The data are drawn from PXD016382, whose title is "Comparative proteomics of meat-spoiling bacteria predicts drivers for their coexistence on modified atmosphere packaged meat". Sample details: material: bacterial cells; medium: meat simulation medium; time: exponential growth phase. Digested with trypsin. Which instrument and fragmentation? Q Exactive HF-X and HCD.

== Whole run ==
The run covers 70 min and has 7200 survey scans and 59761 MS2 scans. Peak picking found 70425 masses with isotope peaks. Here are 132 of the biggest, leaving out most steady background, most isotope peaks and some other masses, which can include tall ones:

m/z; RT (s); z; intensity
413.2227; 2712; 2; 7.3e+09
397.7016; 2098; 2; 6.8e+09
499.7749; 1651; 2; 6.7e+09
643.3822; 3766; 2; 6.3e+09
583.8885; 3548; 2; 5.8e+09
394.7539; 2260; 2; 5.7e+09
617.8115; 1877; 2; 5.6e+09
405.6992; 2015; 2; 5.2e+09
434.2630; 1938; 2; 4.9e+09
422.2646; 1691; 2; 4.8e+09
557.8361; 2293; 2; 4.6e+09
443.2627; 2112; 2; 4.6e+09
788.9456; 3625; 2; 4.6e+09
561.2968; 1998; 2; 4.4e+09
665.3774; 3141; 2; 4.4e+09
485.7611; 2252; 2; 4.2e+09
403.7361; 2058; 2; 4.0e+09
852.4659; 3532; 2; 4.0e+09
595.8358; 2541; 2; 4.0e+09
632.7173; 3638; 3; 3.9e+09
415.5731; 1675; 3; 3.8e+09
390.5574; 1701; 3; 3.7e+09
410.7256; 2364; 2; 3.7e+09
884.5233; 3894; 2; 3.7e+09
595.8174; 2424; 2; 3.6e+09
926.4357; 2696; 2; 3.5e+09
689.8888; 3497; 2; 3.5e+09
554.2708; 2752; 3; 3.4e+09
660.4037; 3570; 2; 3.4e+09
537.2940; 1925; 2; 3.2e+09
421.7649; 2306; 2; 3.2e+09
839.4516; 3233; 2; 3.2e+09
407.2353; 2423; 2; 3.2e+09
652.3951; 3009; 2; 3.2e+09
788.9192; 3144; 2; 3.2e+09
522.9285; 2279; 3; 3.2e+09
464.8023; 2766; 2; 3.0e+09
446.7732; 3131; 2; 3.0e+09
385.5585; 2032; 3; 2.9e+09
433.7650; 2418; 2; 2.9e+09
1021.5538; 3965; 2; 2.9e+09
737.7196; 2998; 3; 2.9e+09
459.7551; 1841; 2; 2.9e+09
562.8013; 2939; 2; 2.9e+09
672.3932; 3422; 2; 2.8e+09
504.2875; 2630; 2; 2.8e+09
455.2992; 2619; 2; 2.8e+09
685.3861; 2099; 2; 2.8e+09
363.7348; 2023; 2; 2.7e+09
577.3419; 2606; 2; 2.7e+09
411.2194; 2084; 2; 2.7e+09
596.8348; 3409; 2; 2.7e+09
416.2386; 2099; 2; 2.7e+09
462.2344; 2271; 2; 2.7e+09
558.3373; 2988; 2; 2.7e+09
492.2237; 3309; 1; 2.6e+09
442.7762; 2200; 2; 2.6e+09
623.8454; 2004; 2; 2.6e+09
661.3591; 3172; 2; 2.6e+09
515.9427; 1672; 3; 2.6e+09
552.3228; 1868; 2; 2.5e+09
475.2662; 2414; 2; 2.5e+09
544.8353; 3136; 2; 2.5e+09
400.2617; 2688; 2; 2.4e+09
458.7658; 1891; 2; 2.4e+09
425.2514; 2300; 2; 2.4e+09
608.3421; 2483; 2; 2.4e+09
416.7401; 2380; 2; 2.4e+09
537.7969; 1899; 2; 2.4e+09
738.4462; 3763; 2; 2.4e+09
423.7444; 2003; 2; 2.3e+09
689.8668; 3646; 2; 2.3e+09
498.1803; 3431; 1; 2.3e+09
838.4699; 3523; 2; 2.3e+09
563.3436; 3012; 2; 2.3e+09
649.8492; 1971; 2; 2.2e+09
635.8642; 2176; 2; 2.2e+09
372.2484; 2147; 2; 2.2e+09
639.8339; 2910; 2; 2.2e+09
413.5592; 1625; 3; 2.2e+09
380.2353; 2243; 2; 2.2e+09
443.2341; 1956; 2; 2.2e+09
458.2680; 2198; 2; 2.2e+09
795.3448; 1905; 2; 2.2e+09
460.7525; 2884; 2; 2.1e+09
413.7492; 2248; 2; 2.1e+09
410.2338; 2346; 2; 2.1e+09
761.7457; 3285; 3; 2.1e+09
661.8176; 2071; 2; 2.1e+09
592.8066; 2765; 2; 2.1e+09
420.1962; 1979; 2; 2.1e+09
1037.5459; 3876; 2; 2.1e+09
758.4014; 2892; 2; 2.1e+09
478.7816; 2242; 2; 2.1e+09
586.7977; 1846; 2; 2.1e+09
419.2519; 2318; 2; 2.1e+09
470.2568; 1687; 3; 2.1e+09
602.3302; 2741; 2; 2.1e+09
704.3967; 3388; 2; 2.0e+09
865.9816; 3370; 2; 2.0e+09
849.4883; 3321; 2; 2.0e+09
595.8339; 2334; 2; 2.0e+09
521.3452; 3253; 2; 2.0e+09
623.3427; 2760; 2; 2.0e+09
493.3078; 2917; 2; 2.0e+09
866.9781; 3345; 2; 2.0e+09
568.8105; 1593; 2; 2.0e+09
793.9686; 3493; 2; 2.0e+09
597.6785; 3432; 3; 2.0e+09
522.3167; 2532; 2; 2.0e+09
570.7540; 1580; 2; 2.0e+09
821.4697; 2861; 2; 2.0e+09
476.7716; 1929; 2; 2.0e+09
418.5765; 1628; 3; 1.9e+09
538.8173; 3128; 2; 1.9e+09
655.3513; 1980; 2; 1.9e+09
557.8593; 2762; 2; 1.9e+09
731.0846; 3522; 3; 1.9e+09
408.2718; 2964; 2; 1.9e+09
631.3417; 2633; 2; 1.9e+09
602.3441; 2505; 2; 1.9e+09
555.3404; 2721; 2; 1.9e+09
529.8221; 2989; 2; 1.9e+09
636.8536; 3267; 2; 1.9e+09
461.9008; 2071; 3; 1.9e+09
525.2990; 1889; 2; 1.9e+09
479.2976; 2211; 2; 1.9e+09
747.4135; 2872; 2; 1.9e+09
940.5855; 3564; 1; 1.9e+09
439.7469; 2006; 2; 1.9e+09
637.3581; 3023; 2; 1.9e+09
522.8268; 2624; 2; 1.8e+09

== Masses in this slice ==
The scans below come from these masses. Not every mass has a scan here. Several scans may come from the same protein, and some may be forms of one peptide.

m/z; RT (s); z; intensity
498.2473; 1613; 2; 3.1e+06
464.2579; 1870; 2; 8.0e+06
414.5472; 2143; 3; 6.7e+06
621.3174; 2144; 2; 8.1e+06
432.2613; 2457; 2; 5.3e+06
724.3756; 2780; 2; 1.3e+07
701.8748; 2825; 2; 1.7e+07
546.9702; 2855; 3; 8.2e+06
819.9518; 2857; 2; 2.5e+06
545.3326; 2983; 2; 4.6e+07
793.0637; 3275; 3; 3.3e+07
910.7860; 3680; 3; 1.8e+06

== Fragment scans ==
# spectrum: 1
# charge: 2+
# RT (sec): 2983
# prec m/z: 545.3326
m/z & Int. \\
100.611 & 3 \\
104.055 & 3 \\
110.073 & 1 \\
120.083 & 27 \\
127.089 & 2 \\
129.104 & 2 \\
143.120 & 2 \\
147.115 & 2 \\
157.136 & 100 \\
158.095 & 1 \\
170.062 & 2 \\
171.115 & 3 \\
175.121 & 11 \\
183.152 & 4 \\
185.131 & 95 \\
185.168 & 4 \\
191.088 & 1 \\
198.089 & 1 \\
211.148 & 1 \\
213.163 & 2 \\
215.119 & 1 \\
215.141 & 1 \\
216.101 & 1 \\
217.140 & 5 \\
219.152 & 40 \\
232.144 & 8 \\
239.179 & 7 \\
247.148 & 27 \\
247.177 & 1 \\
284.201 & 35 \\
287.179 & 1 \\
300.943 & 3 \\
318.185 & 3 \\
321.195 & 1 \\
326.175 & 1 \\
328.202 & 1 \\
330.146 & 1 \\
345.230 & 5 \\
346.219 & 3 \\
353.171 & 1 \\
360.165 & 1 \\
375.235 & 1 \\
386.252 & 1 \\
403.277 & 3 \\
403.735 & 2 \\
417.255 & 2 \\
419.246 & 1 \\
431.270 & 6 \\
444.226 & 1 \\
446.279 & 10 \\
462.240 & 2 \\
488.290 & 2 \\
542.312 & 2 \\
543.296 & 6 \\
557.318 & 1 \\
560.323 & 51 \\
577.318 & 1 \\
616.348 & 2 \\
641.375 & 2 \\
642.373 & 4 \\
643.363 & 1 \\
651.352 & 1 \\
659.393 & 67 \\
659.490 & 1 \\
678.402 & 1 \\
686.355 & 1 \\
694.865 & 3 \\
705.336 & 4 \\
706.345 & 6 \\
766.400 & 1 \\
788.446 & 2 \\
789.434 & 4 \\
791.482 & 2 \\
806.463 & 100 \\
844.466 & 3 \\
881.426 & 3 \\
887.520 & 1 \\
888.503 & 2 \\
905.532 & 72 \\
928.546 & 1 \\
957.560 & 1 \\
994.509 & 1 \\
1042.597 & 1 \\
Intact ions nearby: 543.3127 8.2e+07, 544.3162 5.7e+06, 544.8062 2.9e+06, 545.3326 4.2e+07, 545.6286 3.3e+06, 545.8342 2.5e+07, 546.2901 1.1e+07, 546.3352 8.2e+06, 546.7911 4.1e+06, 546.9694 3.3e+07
Best candidate: AIVFVNTIGR (firm, 99%)
Source protein: ATP-dependent helicase (BTBSAS_10292, A0A1D2L254)
Peak identities: immonium F = 120.083, internal IG-CO = 143.120, a2 = 157.136, y1-NH3 = 158.095, internal IG = 171.115, y1 = 175.121, b2 = 185.131, internal IV-CO = 185.168, internal NT-H2O = 198.089, internal IV = 213.163, y2-NH3 = 215.119, internal TI = 215.141, internal NT = 216.101, internal VF-CO = 219.152, y2 = 232.144, internal VF = 247.148, b3 = 284.201, y6-H2O++ = 321.195, y3-NH3 = 328.202, y3 = 345.230, internal VFV = 346.219, a4 = 403.277, y7++ = 403.735, b4 = 431.270, y4 = 446.279, internal FVNT = 462.240, y5-H2O = 542.312, y5-NH3 = 543.296, y5 = 560.323, y6 = 659.393, y7-H2O = 788.446, y7-NH3 = 789.434, y7 = 806.463, y8-H2O = 887.520, y8-NH3 = 888.503, y8 = 905.532
Probable second peptide in the scan: MLDLQLEAR (2+, m/z 544.80): b3 = 360.165, y4 = 488.290, y5 = 616.348, y7 = 844.466

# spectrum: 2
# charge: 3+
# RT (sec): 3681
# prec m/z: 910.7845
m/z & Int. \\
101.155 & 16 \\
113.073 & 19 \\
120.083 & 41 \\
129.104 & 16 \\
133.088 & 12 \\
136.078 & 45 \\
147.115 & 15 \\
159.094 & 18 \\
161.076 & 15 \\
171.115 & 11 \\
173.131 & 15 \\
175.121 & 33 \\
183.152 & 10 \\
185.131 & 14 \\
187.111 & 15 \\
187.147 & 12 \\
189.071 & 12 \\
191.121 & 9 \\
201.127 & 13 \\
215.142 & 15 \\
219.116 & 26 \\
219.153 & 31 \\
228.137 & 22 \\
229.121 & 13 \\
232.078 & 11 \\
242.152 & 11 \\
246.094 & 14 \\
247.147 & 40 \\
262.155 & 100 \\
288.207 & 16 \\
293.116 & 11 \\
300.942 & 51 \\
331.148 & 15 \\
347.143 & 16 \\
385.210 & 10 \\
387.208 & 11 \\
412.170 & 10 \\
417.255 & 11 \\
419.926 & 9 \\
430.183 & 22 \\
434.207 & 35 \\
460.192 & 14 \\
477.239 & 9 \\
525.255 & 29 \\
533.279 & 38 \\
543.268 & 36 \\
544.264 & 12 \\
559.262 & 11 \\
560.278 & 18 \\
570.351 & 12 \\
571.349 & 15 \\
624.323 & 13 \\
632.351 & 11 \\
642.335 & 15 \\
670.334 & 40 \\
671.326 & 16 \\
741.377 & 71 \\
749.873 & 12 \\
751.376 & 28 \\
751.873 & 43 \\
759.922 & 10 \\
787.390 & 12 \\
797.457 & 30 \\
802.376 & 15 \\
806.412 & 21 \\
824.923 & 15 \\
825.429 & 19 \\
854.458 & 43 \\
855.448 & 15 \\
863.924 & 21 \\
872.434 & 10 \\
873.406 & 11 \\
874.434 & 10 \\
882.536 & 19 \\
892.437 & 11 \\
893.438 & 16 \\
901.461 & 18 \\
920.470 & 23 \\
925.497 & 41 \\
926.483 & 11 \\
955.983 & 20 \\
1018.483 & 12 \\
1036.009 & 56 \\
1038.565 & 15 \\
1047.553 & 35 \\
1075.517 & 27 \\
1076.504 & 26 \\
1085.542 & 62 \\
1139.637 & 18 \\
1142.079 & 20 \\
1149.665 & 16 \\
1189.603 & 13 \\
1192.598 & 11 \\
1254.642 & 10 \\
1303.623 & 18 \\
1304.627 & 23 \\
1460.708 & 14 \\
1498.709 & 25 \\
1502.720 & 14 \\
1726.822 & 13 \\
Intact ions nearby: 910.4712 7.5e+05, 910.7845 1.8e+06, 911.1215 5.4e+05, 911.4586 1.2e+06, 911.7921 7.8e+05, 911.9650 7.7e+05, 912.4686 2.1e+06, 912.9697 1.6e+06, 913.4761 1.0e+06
Best candidate: GMGTTIVC[Carbamidomethyl]AIDIDEDTLAIAHVGDSR (firm, 99%)
Source protein: Serine/threonine phosphatase stp (prpC, A0A1D2L429)
Peak identities: a2 = 161.076, y1 = 175.121, internal AI = 185.131, internal TI-CO = 187.147, b2 = 189.071, internal ID-CO = 201.127, internal TI = 215.142, internal ID = 229.121, internal C[Carbamidomethyl]A = 232.078, b3 = 246.094, y2 = 262.155, internal VC[Carbamidomethyl]A = 331.148, b4 = 347.143, b5-H2O = 430.183, y4 = 434.207, internal C[Carbamidomethyl]AID = 460.192, y5 = 533.279, b6-H2O = 543.268, b7-H2O = 642.335, y6 = 670.334, y7 = 741.377, y14++ = 749.873, b8-H2O = 802.376, y15++ = 806.412, y8 = 854.458, y16++ = 863.924, b9-H2O = 873.406, y17++ = 920.470, y9 = 925.497, y18++ = 955.983, y19++ = 1036.009, y10 = 1038.565, y20++ = 1085.542, y11 = 1139.637, y21++ = 1142.079, y22++ = 1192.598, y12 = 1254.642, y14 = 1498.709, y16 = 1726.822
Probable second peptide in the scan: FVLGVDLGTDEIYSYK (2+, m/z 909.98): y1 = 147.115, b2 = 247.147, b4 = 417.255, y4 = 560.278, y8 = 1018.483, y11 = 1303.623

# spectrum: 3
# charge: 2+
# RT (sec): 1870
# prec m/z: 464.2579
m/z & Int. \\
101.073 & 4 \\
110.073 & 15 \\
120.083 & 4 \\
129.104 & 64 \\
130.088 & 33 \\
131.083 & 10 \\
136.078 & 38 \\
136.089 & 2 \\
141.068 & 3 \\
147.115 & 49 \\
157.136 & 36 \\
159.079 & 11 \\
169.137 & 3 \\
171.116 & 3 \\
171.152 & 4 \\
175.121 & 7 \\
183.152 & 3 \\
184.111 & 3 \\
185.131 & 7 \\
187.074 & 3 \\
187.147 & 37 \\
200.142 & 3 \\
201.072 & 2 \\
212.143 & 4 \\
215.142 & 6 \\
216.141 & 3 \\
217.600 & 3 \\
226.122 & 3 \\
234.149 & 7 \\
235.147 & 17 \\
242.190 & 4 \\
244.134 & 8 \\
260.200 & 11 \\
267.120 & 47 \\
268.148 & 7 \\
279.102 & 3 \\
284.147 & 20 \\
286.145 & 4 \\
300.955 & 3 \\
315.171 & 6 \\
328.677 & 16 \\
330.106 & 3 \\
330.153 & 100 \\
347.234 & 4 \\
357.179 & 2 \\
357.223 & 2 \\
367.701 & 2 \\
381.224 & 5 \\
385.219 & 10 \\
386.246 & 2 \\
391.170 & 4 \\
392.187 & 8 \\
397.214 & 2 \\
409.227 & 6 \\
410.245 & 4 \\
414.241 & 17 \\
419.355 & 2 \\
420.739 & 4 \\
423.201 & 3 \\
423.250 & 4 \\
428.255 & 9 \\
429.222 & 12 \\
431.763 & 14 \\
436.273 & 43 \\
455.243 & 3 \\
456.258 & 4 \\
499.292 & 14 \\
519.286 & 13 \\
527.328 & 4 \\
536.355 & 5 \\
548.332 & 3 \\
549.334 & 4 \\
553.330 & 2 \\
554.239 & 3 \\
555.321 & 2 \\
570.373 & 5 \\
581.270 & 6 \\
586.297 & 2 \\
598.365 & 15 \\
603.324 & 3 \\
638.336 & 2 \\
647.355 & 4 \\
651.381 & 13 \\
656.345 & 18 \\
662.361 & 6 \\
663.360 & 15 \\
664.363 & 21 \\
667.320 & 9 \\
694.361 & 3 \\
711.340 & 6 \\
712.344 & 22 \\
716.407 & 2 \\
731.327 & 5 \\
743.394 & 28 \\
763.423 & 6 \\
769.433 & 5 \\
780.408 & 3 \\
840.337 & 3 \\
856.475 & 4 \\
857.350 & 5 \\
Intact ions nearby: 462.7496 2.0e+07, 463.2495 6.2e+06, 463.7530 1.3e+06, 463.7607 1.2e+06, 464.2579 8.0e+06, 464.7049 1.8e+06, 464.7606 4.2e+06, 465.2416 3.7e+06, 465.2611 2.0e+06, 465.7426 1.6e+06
Best candidate: SALHGDLSK (firm, 99%)
Source protein: ATP-dependent helicase (BTBSAS_10292, A0A1D2L254)
Peak identities: immonium H = 110.073, y1-H2O = 129.104, y1-NH3 = 130.088, a2 = 131.083, b2-H2O = 141.068, y1 = 147.115, b2 = 159.079, y2-H2O = 216.141, y2 = 234.149, internal GDL = 286.145, y6++ = 328.677, y3 = 347.234, y7++ = 385.219, b4 = 409.227, y8++ = 420.739, y5 = 519.286, y6-H2O = 638.336, y6 = 656.345, b7 = 694.361, y7 = 769.433

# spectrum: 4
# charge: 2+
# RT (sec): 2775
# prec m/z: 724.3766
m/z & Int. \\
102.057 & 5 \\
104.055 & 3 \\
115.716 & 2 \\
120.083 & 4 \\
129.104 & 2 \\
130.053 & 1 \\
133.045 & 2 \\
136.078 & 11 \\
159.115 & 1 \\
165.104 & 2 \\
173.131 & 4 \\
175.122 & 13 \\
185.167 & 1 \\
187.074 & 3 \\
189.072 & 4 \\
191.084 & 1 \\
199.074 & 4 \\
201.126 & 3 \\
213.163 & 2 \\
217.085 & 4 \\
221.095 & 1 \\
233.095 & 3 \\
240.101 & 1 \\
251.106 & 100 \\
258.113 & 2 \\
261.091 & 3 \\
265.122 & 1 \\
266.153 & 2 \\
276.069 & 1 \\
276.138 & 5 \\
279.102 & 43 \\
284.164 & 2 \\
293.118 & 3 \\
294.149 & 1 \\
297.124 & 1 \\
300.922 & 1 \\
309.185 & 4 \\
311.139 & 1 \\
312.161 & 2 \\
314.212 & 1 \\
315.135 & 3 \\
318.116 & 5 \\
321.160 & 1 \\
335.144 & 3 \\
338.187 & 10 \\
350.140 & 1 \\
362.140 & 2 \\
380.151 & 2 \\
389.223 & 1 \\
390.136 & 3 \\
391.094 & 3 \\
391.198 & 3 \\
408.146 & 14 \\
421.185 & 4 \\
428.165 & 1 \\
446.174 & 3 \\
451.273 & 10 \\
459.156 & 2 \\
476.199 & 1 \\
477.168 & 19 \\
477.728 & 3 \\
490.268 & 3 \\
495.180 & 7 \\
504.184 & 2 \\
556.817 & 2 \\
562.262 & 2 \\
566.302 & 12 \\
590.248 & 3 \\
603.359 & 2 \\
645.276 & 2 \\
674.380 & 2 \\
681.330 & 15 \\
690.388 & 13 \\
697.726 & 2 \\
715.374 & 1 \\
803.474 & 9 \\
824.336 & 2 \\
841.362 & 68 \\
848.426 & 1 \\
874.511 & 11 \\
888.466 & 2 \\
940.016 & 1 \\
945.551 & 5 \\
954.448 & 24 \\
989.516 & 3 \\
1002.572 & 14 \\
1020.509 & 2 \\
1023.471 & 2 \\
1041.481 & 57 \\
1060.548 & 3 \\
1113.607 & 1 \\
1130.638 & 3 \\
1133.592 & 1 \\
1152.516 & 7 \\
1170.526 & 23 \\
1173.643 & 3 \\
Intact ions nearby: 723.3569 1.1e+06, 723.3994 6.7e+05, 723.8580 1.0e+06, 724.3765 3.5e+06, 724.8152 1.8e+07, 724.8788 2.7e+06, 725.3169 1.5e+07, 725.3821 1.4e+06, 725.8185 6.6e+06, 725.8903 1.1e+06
Best candidate: MGEQGAAISLVTDR (good, 90%)
Source protein: ATP-dependent helicase (BTBSAS_10292, A0A1D2L254)
Peak identities: immonium E = 102.057, immonium M = 104.055, y1 = 175.122, b2 = 189.072, b3 = 318.116, y3 = 391.198, b4-H2O = 428.165, b4 = 446.174, y4 = 490.268, y11-H2O++ = 556.817, y5 = 603.359, b7 = 645.276, y6 = 690.388, p-H2O++ = 715.374, y7 = 803.474, y8 = 874.511, y9 = 945.551, y10 = 1002.572, y11-NH3 = 1113.607, y11 = 1130.638
Probable second peptide in the scan: DYESIC[Carbamidomethyl]DDIYR (2+, m/z 724.82): b2 = 279.102, y2 = 338.187, b3 = 408.146, y3 = 451.273, b4 = 495.180, y4 = 566.302, y5 = 681.330, y6 = 841.362, y7 = 954.448, y8 = 1041.481, y9 = 1170.526

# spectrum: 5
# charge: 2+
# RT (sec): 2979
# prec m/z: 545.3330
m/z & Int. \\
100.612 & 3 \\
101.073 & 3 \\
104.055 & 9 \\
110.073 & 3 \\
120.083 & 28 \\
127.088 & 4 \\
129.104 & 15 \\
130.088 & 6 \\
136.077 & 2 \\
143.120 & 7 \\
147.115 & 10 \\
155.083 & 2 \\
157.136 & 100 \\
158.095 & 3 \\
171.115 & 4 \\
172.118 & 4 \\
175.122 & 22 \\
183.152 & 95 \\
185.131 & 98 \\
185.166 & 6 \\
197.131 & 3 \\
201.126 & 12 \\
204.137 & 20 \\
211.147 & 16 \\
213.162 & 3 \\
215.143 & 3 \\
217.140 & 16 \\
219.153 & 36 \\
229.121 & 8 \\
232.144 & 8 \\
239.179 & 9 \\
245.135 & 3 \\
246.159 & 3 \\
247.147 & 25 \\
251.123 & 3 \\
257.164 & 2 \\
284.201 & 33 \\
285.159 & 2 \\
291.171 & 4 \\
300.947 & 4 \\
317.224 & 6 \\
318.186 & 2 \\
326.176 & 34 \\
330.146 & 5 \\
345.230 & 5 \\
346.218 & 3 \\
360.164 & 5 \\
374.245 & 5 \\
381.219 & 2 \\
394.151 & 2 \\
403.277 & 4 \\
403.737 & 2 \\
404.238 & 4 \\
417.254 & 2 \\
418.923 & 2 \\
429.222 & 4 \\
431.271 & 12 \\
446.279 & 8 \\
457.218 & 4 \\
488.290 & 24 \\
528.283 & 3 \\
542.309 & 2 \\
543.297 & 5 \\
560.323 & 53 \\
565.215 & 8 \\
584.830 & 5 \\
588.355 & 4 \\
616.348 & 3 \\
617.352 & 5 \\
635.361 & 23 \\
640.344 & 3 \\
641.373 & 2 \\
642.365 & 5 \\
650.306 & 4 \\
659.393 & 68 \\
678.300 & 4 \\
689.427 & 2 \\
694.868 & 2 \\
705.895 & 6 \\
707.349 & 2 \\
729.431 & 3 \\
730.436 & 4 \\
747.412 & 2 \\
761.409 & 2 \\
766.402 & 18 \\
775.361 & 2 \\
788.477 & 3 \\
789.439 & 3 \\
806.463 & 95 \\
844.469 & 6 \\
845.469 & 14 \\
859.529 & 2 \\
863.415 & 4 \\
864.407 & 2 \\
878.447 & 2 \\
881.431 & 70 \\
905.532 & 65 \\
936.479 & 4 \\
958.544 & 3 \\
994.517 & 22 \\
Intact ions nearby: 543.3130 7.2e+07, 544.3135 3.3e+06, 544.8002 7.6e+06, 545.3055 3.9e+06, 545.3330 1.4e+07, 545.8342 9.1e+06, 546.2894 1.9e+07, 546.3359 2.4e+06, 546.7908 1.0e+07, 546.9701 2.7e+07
The same precursor as scan 1 and at about the same time. Recurring here: that scan's y2, y3, y4, y5, y6, y7, y7++ and y8.
Best candidate: AIVFVNTIGR (firm, 99%)
Source protein: ATP-dependent helicase (BTBSAS_10292, A0A1D2L254)
Peak identities: immonium F = 120.083, internal IG-CO = 143.120, a2 = 157.136, y1-NH3 = 158.095, internal IG = 171.115, y1 = 175.122, b2 = 185.131, internal IV-CO = 185.166, internal TI-H2O = 197.131, internal IV = 213.162, internal TI = 215.143, internal VF-CO = 219.153, y2 = 232.144, internal VF = 247.147, b3 = 284.201, y3 = 345.230, internal VFV = 346.218, a4 = 403.277, y7++ = 403.737, b4 = 431.271, y4 = 446.279, y5-H2O = 542.309, y5-NH3 = 543.297, y5 = 560.323, y6-NH3 = 642.365, y6 = 659.393, y7-NH3 = 789.439, y7 = 806.463, y8 = 905.532
Probable second peptide in the scan: MLDLQLEAR (2+, m/z 544.80): b2 = 245.135, y2 = 246.159, b3 = 360.164, y4 = 488.290, y5 = 616.348, y6 = 729.431, y7 = 844.469

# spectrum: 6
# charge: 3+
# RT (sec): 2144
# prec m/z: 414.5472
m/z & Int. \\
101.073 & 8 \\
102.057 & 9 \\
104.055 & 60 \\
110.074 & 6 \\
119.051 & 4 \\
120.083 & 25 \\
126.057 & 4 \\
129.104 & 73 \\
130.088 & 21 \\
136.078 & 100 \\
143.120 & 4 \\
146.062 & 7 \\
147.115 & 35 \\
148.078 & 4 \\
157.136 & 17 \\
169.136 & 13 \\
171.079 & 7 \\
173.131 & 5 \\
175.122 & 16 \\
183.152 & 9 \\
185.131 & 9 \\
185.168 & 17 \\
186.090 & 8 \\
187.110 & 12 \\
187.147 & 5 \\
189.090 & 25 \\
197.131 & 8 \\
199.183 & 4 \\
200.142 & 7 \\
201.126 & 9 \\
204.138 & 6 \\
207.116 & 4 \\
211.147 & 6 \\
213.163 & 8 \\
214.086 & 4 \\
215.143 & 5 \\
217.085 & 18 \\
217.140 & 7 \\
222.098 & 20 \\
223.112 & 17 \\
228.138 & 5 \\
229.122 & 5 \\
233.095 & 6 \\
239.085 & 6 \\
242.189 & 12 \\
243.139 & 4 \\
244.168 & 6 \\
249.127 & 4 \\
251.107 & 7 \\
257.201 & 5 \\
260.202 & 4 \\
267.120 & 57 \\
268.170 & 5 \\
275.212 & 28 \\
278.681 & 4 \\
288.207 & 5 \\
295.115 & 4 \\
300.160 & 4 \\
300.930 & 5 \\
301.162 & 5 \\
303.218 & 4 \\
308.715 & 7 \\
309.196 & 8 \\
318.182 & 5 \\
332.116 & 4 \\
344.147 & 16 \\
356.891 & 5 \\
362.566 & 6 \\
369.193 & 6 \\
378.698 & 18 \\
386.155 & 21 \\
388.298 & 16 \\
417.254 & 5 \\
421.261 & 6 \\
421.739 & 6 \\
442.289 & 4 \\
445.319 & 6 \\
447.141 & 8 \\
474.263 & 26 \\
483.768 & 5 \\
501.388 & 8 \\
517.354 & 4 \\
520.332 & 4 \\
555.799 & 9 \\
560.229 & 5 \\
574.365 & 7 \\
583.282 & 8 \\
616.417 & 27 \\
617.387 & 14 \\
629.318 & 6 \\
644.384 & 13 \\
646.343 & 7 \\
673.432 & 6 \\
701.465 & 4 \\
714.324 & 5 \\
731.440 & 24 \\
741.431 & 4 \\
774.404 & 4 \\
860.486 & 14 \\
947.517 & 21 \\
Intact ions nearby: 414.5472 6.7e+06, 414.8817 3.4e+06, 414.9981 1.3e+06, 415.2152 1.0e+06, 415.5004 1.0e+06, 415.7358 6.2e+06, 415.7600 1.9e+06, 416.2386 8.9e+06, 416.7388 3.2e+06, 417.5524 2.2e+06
Best candidate: MYSEDDIIKK (firm, 99%)
Source protein: Master regulator for biofilm formation via regulation of RNase Y (rnyA, A0A1D2L3A4)
Peak identities: immonium E = 102.057, immonium M = 104.055, y1-H2O = 129.104, y1-NH3 = 130.088, immonium Y = 136.078, y1 = 147.115, y2-H2O = 257.201, a2 = 267.120, y2 = 275.212, b2 = 295.115, internal SED = 332.116, y3 = 388.298, y7-H2O++ = 421.739, internal SEDD = 447.141, y8++ = 474.263, y4 = 501.388, y9++ = 555.799, y5 = 616.417, y6 = 731.440, y7 = 860.486, y8 = 947.517

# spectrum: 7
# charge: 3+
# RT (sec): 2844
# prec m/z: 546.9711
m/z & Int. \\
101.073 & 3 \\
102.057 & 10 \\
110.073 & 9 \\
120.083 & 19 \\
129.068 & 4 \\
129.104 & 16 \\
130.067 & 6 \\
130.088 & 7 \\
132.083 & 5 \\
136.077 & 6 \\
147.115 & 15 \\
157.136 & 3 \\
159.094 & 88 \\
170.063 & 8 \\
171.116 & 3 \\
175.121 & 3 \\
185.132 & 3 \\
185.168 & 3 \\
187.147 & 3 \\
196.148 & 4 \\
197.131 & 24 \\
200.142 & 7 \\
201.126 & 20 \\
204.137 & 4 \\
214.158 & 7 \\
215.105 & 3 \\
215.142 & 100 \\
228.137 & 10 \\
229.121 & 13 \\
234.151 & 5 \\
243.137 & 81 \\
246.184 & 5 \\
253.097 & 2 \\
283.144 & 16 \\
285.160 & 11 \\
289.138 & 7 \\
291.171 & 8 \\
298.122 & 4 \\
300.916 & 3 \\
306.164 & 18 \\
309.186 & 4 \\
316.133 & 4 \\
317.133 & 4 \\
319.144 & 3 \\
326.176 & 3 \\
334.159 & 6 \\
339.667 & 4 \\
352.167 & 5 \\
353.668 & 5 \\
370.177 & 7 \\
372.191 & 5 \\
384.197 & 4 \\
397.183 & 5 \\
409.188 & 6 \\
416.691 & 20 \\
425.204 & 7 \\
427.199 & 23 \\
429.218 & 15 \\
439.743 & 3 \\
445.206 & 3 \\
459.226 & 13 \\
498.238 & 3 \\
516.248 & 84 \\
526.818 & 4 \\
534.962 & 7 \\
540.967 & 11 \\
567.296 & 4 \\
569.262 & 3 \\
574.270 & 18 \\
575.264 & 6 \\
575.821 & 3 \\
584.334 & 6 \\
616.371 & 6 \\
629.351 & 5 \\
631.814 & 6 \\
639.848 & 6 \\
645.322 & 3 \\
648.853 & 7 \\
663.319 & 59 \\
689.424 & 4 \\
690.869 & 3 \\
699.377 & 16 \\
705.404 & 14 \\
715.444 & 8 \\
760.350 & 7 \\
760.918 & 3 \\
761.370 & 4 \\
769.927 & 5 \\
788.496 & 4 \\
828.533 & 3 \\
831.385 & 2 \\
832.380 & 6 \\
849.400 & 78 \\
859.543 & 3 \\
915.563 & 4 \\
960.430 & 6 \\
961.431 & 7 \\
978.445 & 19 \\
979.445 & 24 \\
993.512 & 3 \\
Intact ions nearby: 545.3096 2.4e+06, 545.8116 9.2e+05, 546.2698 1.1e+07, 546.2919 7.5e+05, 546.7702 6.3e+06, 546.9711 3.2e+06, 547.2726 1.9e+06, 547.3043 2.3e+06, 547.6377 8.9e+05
Best candidate: QITEDHSLVQELVK (good, 90%)
Source protein: Serine/threonine phosphatase stp (prpC, A0A1D2L429)
Peak identities: a1 = 101.073, immonium E = 102.057, immonium H = 110.073, y1-H2O = 129.104, y1-NH3 = 130.088, y1 = 147.115, a2 = 214.158, y2 = 246.184, b3-NH3 = 326.176, b6-H2O++ = 353.668, b7-H2O++ = 397.183, y9++ = 526.818, p-H2O+++ = 540.967, b10-H2O++ = 567.296, b5-H2O = 569.262, y10-NH3++ = 575.821, y10++ = 584.334, y5 = 616.371, b11-H2O++ = 631.814, y11-H2O++ = 639.848, y11++ = 648.853, y12-NH3++ = 690.869, y12++ = 699.377, y6 = 715.444, y7 = 828.533, y8 = 915.563

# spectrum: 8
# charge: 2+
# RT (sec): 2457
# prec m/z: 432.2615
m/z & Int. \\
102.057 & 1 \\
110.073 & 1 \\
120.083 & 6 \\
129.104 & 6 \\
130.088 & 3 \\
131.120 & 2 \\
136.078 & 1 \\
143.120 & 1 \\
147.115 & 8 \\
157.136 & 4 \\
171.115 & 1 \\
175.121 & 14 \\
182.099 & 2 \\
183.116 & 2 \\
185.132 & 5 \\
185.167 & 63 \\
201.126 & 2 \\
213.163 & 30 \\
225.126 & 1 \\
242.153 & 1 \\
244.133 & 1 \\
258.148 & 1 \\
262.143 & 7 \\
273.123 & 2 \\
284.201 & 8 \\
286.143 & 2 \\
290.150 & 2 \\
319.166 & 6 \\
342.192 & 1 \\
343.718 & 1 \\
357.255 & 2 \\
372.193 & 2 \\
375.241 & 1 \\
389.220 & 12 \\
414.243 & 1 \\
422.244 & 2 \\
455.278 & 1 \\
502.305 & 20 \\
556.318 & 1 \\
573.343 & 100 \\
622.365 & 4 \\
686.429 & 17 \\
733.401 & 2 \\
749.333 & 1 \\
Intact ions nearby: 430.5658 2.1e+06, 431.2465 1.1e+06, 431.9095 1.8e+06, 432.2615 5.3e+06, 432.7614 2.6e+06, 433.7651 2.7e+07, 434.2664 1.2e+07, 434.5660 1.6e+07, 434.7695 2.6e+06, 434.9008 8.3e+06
Best candidate: no confident match

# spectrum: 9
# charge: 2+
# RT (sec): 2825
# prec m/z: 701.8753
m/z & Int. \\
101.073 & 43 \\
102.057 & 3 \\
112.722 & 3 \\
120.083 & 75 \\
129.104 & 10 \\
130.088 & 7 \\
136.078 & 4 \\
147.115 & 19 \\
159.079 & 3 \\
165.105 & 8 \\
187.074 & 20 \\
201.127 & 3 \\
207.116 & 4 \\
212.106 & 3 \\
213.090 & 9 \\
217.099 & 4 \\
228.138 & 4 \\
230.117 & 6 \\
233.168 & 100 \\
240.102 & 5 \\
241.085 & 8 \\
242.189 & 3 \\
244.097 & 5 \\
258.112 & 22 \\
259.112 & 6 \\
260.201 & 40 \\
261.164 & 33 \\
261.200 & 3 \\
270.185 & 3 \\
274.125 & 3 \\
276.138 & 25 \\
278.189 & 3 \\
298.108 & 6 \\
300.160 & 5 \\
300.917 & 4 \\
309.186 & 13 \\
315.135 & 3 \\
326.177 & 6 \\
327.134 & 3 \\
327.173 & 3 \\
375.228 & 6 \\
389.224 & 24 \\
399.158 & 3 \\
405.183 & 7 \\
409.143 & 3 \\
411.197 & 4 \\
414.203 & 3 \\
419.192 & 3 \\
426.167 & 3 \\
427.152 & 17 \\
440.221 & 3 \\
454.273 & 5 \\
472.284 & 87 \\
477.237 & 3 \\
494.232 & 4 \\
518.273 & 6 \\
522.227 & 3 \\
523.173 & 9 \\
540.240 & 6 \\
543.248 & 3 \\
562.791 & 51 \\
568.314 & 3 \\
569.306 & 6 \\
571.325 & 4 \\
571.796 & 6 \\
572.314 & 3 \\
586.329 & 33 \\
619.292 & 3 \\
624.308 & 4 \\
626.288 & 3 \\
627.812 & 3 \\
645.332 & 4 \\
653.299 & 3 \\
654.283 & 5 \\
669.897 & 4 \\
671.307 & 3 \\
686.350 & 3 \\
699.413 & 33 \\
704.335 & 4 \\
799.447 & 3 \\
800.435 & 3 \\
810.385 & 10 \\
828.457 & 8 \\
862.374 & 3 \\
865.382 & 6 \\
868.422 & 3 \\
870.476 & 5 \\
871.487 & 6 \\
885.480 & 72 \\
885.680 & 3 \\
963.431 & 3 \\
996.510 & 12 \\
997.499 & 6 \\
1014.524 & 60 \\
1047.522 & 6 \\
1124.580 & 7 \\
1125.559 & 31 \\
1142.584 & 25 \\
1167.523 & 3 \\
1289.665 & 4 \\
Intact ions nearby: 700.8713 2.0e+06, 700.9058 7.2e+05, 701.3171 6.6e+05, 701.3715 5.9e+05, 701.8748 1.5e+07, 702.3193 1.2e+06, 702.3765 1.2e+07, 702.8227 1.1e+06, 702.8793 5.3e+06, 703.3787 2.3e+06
Best candidate: LFQEGELNPDLK (firm, 99%)
Source protein: Serine/threonine phosphatase stp (prpC, A0A1D2L429)
Peak identities: immonium Q = 101.073, immonium E = 102.057, immonium F = 120.083, y1-H2O = 129.104, y1-NH3 = 130.088, y1 = 147.115, internal EG-CO = 159.079, internal EG = 187.074, internal NP = 212.106, internal PD = 213.090, internal LN = 228.138, internal QE-CO = 230.117, a2 = 233.168, internal QE-H2O = 240.102, y2-H2O = 242.189, internal QE = 258.112, y2 = 260.201, b2 = 261.164, internal FQ = 276.138, internal GEL = 300.160, internal QEG = 315.135, internal PDL = 326.177, internal NPD = 327.134, y3 = 375.228, b3 = 389.224, internal FQE = 405.183, internal GELN = 414.203, internal LNPD = 440.221, y4-H2O = 454.273, y4 = 472.284, b4 = 518.273, y10-H2O++ = 562.791, y5-H2O = 568.314, y5-NH3 = 569.306, y10++ = 571.796, y5 = 586.329, y11++ = 645.332, y6 = 699.413, b6 = 704.335, y7 = 828.457, y8 = 885.480, y9-H2O = 996.510, y9-NH3 = 997.499, y9 = 1014.524, y10-H2O = 1124.580, y10-NH3 = 1125.559, y10 = 1142.584, y11 = 1289.665

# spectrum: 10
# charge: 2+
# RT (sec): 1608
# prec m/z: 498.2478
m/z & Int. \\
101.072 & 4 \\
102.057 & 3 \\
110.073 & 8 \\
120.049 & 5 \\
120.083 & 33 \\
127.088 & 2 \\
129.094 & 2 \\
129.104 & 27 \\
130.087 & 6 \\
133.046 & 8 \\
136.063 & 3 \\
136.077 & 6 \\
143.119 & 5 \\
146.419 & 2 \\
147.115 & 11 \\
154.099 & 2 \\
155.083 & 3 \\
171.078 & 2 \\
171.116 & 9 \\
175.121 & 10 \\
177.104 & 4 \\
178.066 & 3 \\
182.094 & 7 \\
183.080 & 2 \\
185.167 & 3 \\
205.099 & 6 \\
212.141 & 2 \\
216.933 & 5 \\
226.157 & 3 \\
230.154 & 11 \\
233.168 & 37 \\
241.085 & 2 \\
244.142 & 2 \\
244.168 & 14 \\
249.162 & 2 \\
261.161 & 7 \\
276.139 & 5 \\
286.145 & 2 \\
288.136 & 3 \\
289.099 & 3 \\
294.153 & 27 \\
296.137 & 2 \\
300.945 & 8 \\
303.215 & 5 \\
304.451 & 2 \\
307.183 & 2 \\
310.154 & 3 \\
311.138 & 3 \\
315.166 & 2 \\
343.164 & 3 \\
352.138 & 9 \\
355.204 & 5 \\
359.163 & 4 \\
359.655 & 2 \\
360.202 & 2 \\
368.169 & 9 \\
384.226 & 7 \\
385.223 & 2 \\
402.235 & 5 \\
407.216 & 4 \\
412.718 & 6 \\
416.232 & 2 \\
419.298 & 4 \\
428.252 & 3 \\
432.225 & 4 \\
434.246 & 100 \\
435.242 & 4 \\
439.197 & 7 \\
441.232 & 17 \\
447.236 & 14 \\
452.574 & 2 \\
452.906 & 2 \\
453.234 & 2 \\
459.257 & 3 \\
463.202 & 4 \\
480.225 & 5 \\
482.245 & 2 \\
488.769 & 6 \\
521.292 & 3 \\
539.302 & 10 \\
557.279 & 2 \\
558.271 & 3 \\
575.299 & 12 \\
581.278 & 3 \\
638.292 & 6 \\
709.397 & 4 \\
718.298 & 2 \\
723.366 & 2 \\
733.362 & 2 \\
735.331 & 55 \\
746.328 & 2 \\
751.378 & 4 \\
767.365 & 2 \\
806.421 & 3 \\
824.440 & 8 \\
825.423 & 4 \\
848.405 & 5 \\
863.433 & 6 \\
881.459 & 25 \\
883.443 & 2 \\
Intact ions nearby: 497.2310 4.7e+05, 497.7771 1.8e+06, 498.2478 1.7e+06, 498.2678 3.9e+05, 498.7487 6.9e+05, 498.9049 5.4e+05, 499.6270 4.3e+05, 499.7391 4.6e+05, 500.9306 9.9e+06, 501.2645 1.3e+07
Best candidate: FIC[Carbamidomethyl]QSANR (firm, 99%)
Source protein: ATP-dependent helicase (BTBSAS_10292, A0A1D2L254)
Peak identities: immonium Q = 101.072, immonium F = 120.083, immonium C(cam) = 133.046, y1 = 175.121, a2 = 233.168, b2 = 261.161, y6-H2O++ = 359.163, y6-NH3++ = 359.655, y3 = 360.202, y6++ = 368.169, y4 = 447.236, y5-H2O = 557.279, y5-NH3 = 558.271, y5 = 575.299, y6-NH3 = 718.298, y6 = 735.331, y7 = 848.405

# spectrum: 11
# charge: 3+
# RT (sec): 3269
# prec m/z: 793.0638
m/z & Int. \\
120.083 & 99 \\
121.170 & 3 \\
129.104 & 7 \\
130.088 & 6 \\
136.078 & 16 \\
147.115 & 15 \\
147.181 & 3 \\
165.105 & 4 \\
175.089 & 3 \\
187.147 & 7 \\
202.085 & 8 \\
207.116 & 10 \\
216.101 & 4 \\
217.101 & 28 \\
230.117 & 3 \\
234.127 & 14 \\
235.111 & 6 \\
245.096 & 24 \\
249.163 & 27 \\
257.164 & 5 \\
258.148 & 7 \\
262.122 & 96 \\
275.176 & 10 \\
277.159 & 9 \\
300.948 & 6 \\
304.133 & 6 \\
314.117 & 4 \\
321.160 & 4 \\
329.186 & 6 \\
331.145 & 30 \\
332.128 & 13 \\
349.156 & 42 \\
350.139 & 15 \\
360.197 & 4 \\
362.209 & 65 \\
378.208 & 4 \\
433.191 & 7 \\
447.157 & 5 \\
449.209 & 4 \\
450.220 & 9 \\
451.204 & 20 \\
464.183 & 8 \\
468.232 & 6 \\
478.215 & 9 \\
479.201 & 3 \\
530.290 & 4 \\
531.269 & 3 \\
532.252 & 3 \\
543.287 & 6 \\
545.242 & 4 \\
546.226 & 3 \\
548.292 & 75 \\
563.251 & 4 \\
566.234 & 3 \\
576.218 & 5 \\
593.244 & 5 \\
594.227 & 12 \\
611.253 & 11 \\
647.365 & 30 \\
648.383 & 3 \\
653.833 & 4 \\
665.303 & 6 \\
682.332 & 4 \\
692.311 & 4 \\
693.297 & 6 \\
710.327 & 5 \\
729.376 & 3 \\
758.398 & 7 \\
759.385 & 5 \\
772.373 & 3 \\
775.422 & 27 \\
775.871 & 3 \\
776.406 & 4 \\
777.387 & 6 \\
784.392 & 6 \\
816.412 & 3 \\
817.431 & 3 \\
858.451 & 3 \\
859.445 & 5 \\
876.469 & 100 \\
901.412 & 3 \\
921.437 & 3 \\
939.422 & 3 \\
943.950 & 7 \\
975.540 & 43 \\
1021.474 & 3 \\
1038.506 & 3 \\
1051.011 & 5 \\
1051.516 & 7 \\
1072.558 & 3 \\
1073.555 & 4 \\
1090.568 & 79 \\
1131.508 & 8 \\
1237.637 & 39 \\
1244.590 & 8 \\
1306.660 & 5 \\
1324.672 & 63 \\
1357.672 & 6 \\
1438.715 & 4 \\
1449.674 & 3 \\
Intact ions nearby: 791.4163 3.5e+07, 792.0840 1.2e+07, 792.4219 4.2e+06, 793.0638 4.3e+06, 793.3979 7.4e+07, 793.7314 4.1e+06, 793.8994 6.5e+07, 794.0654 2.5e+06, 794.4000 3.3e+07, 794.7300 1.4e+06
Best candidate: YITIDEADVLLTEEHEETTR (good, 90%)
Source protein: ATP-dependent helicase (BTBSAS_10292, A0A1D2L254)
Peak identities: immonium Y = 136.078, a2 = 249.163, b2 = 277.159, b3-H2O = 360.197, b3 = 378.208, y7++ = 451.204, y6 = 772.373, y13-H2O++ = 777.387, y7 = 901.412, b8 = 921.437, y16++ = 943.950, y18++ = 1051.011, b18++ = 1051.516, y9 = 1131.508, y10 = 1244.590, y11 = 1357.672, y12-H2O = 1438.715
Probable second peptide in the scan: FNSFDVTQVWSQK (2+, m/z 793.40): y1 = 147.115, b2 = 262.122, y2 = 275.176, b3 = 349.156, y3 = 362.209, y4 = 548.292, b5 = 611.253, y5 = 647.365, b6 = 710.327, y6 = 775.422, y7 = 876.469, y8 = 975.540, b9 = 1038.506, y9 = 1090.568, y10 = 1237.637, y11 = 1324.672

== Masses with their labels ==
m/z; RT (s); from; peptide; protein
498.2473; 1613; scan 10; FIC[Carbamidomethyl]QSANR; ATP-dependent helicase (A0A1D2L254)
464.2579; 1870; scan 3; SALHGDLSK; ATP-dependent helicase (A0A1D2L254)
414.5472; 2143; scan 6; MYSEDDIIKK; rnyA
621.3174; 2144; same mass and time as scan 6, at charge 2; MYSEDDIIKK; rnyA
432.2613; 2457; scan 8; not assigned; -
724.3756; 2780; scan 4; MGEQGAAISLVTDR; ATP-dependent helicase (A0A1D2L254)
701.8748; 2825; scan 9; LFQEGELNPDLK; prpC
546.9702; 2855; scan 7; QITEDHSLVQELVK; prpC
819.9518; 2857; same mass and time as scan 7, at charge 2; QITEDHSLVQELVK; prpC
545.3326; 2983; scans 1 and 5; AIVFVNTIGR; ATP-dependent helicase (A0A1D2L254)
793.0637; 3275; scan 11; YITIDEADVLLTEEHEETTR; ATP-dependent helicase (A0A1D2L254)
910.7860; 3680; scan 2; GMGTTIVC[Carbamidomethyl]AIDIDEDTLAIAHVGDSR; prpC

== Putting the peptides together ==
- Scans 1, 3, 4, 5, 10 and 11: 5 peptides of ATP-dependent helicase (BTBSAS_10292, A0A1D2L254). These scans cover residues 142-169, 237-246, 262-270 and 328-341 of its 374 residues.
- Scans 2, 7 and 9: 3 peptides of Serine/threonine phosphatase stp (prpC, A0A1D2L429). These scans cover residues 86-123 and 134-147 of its 250 residues.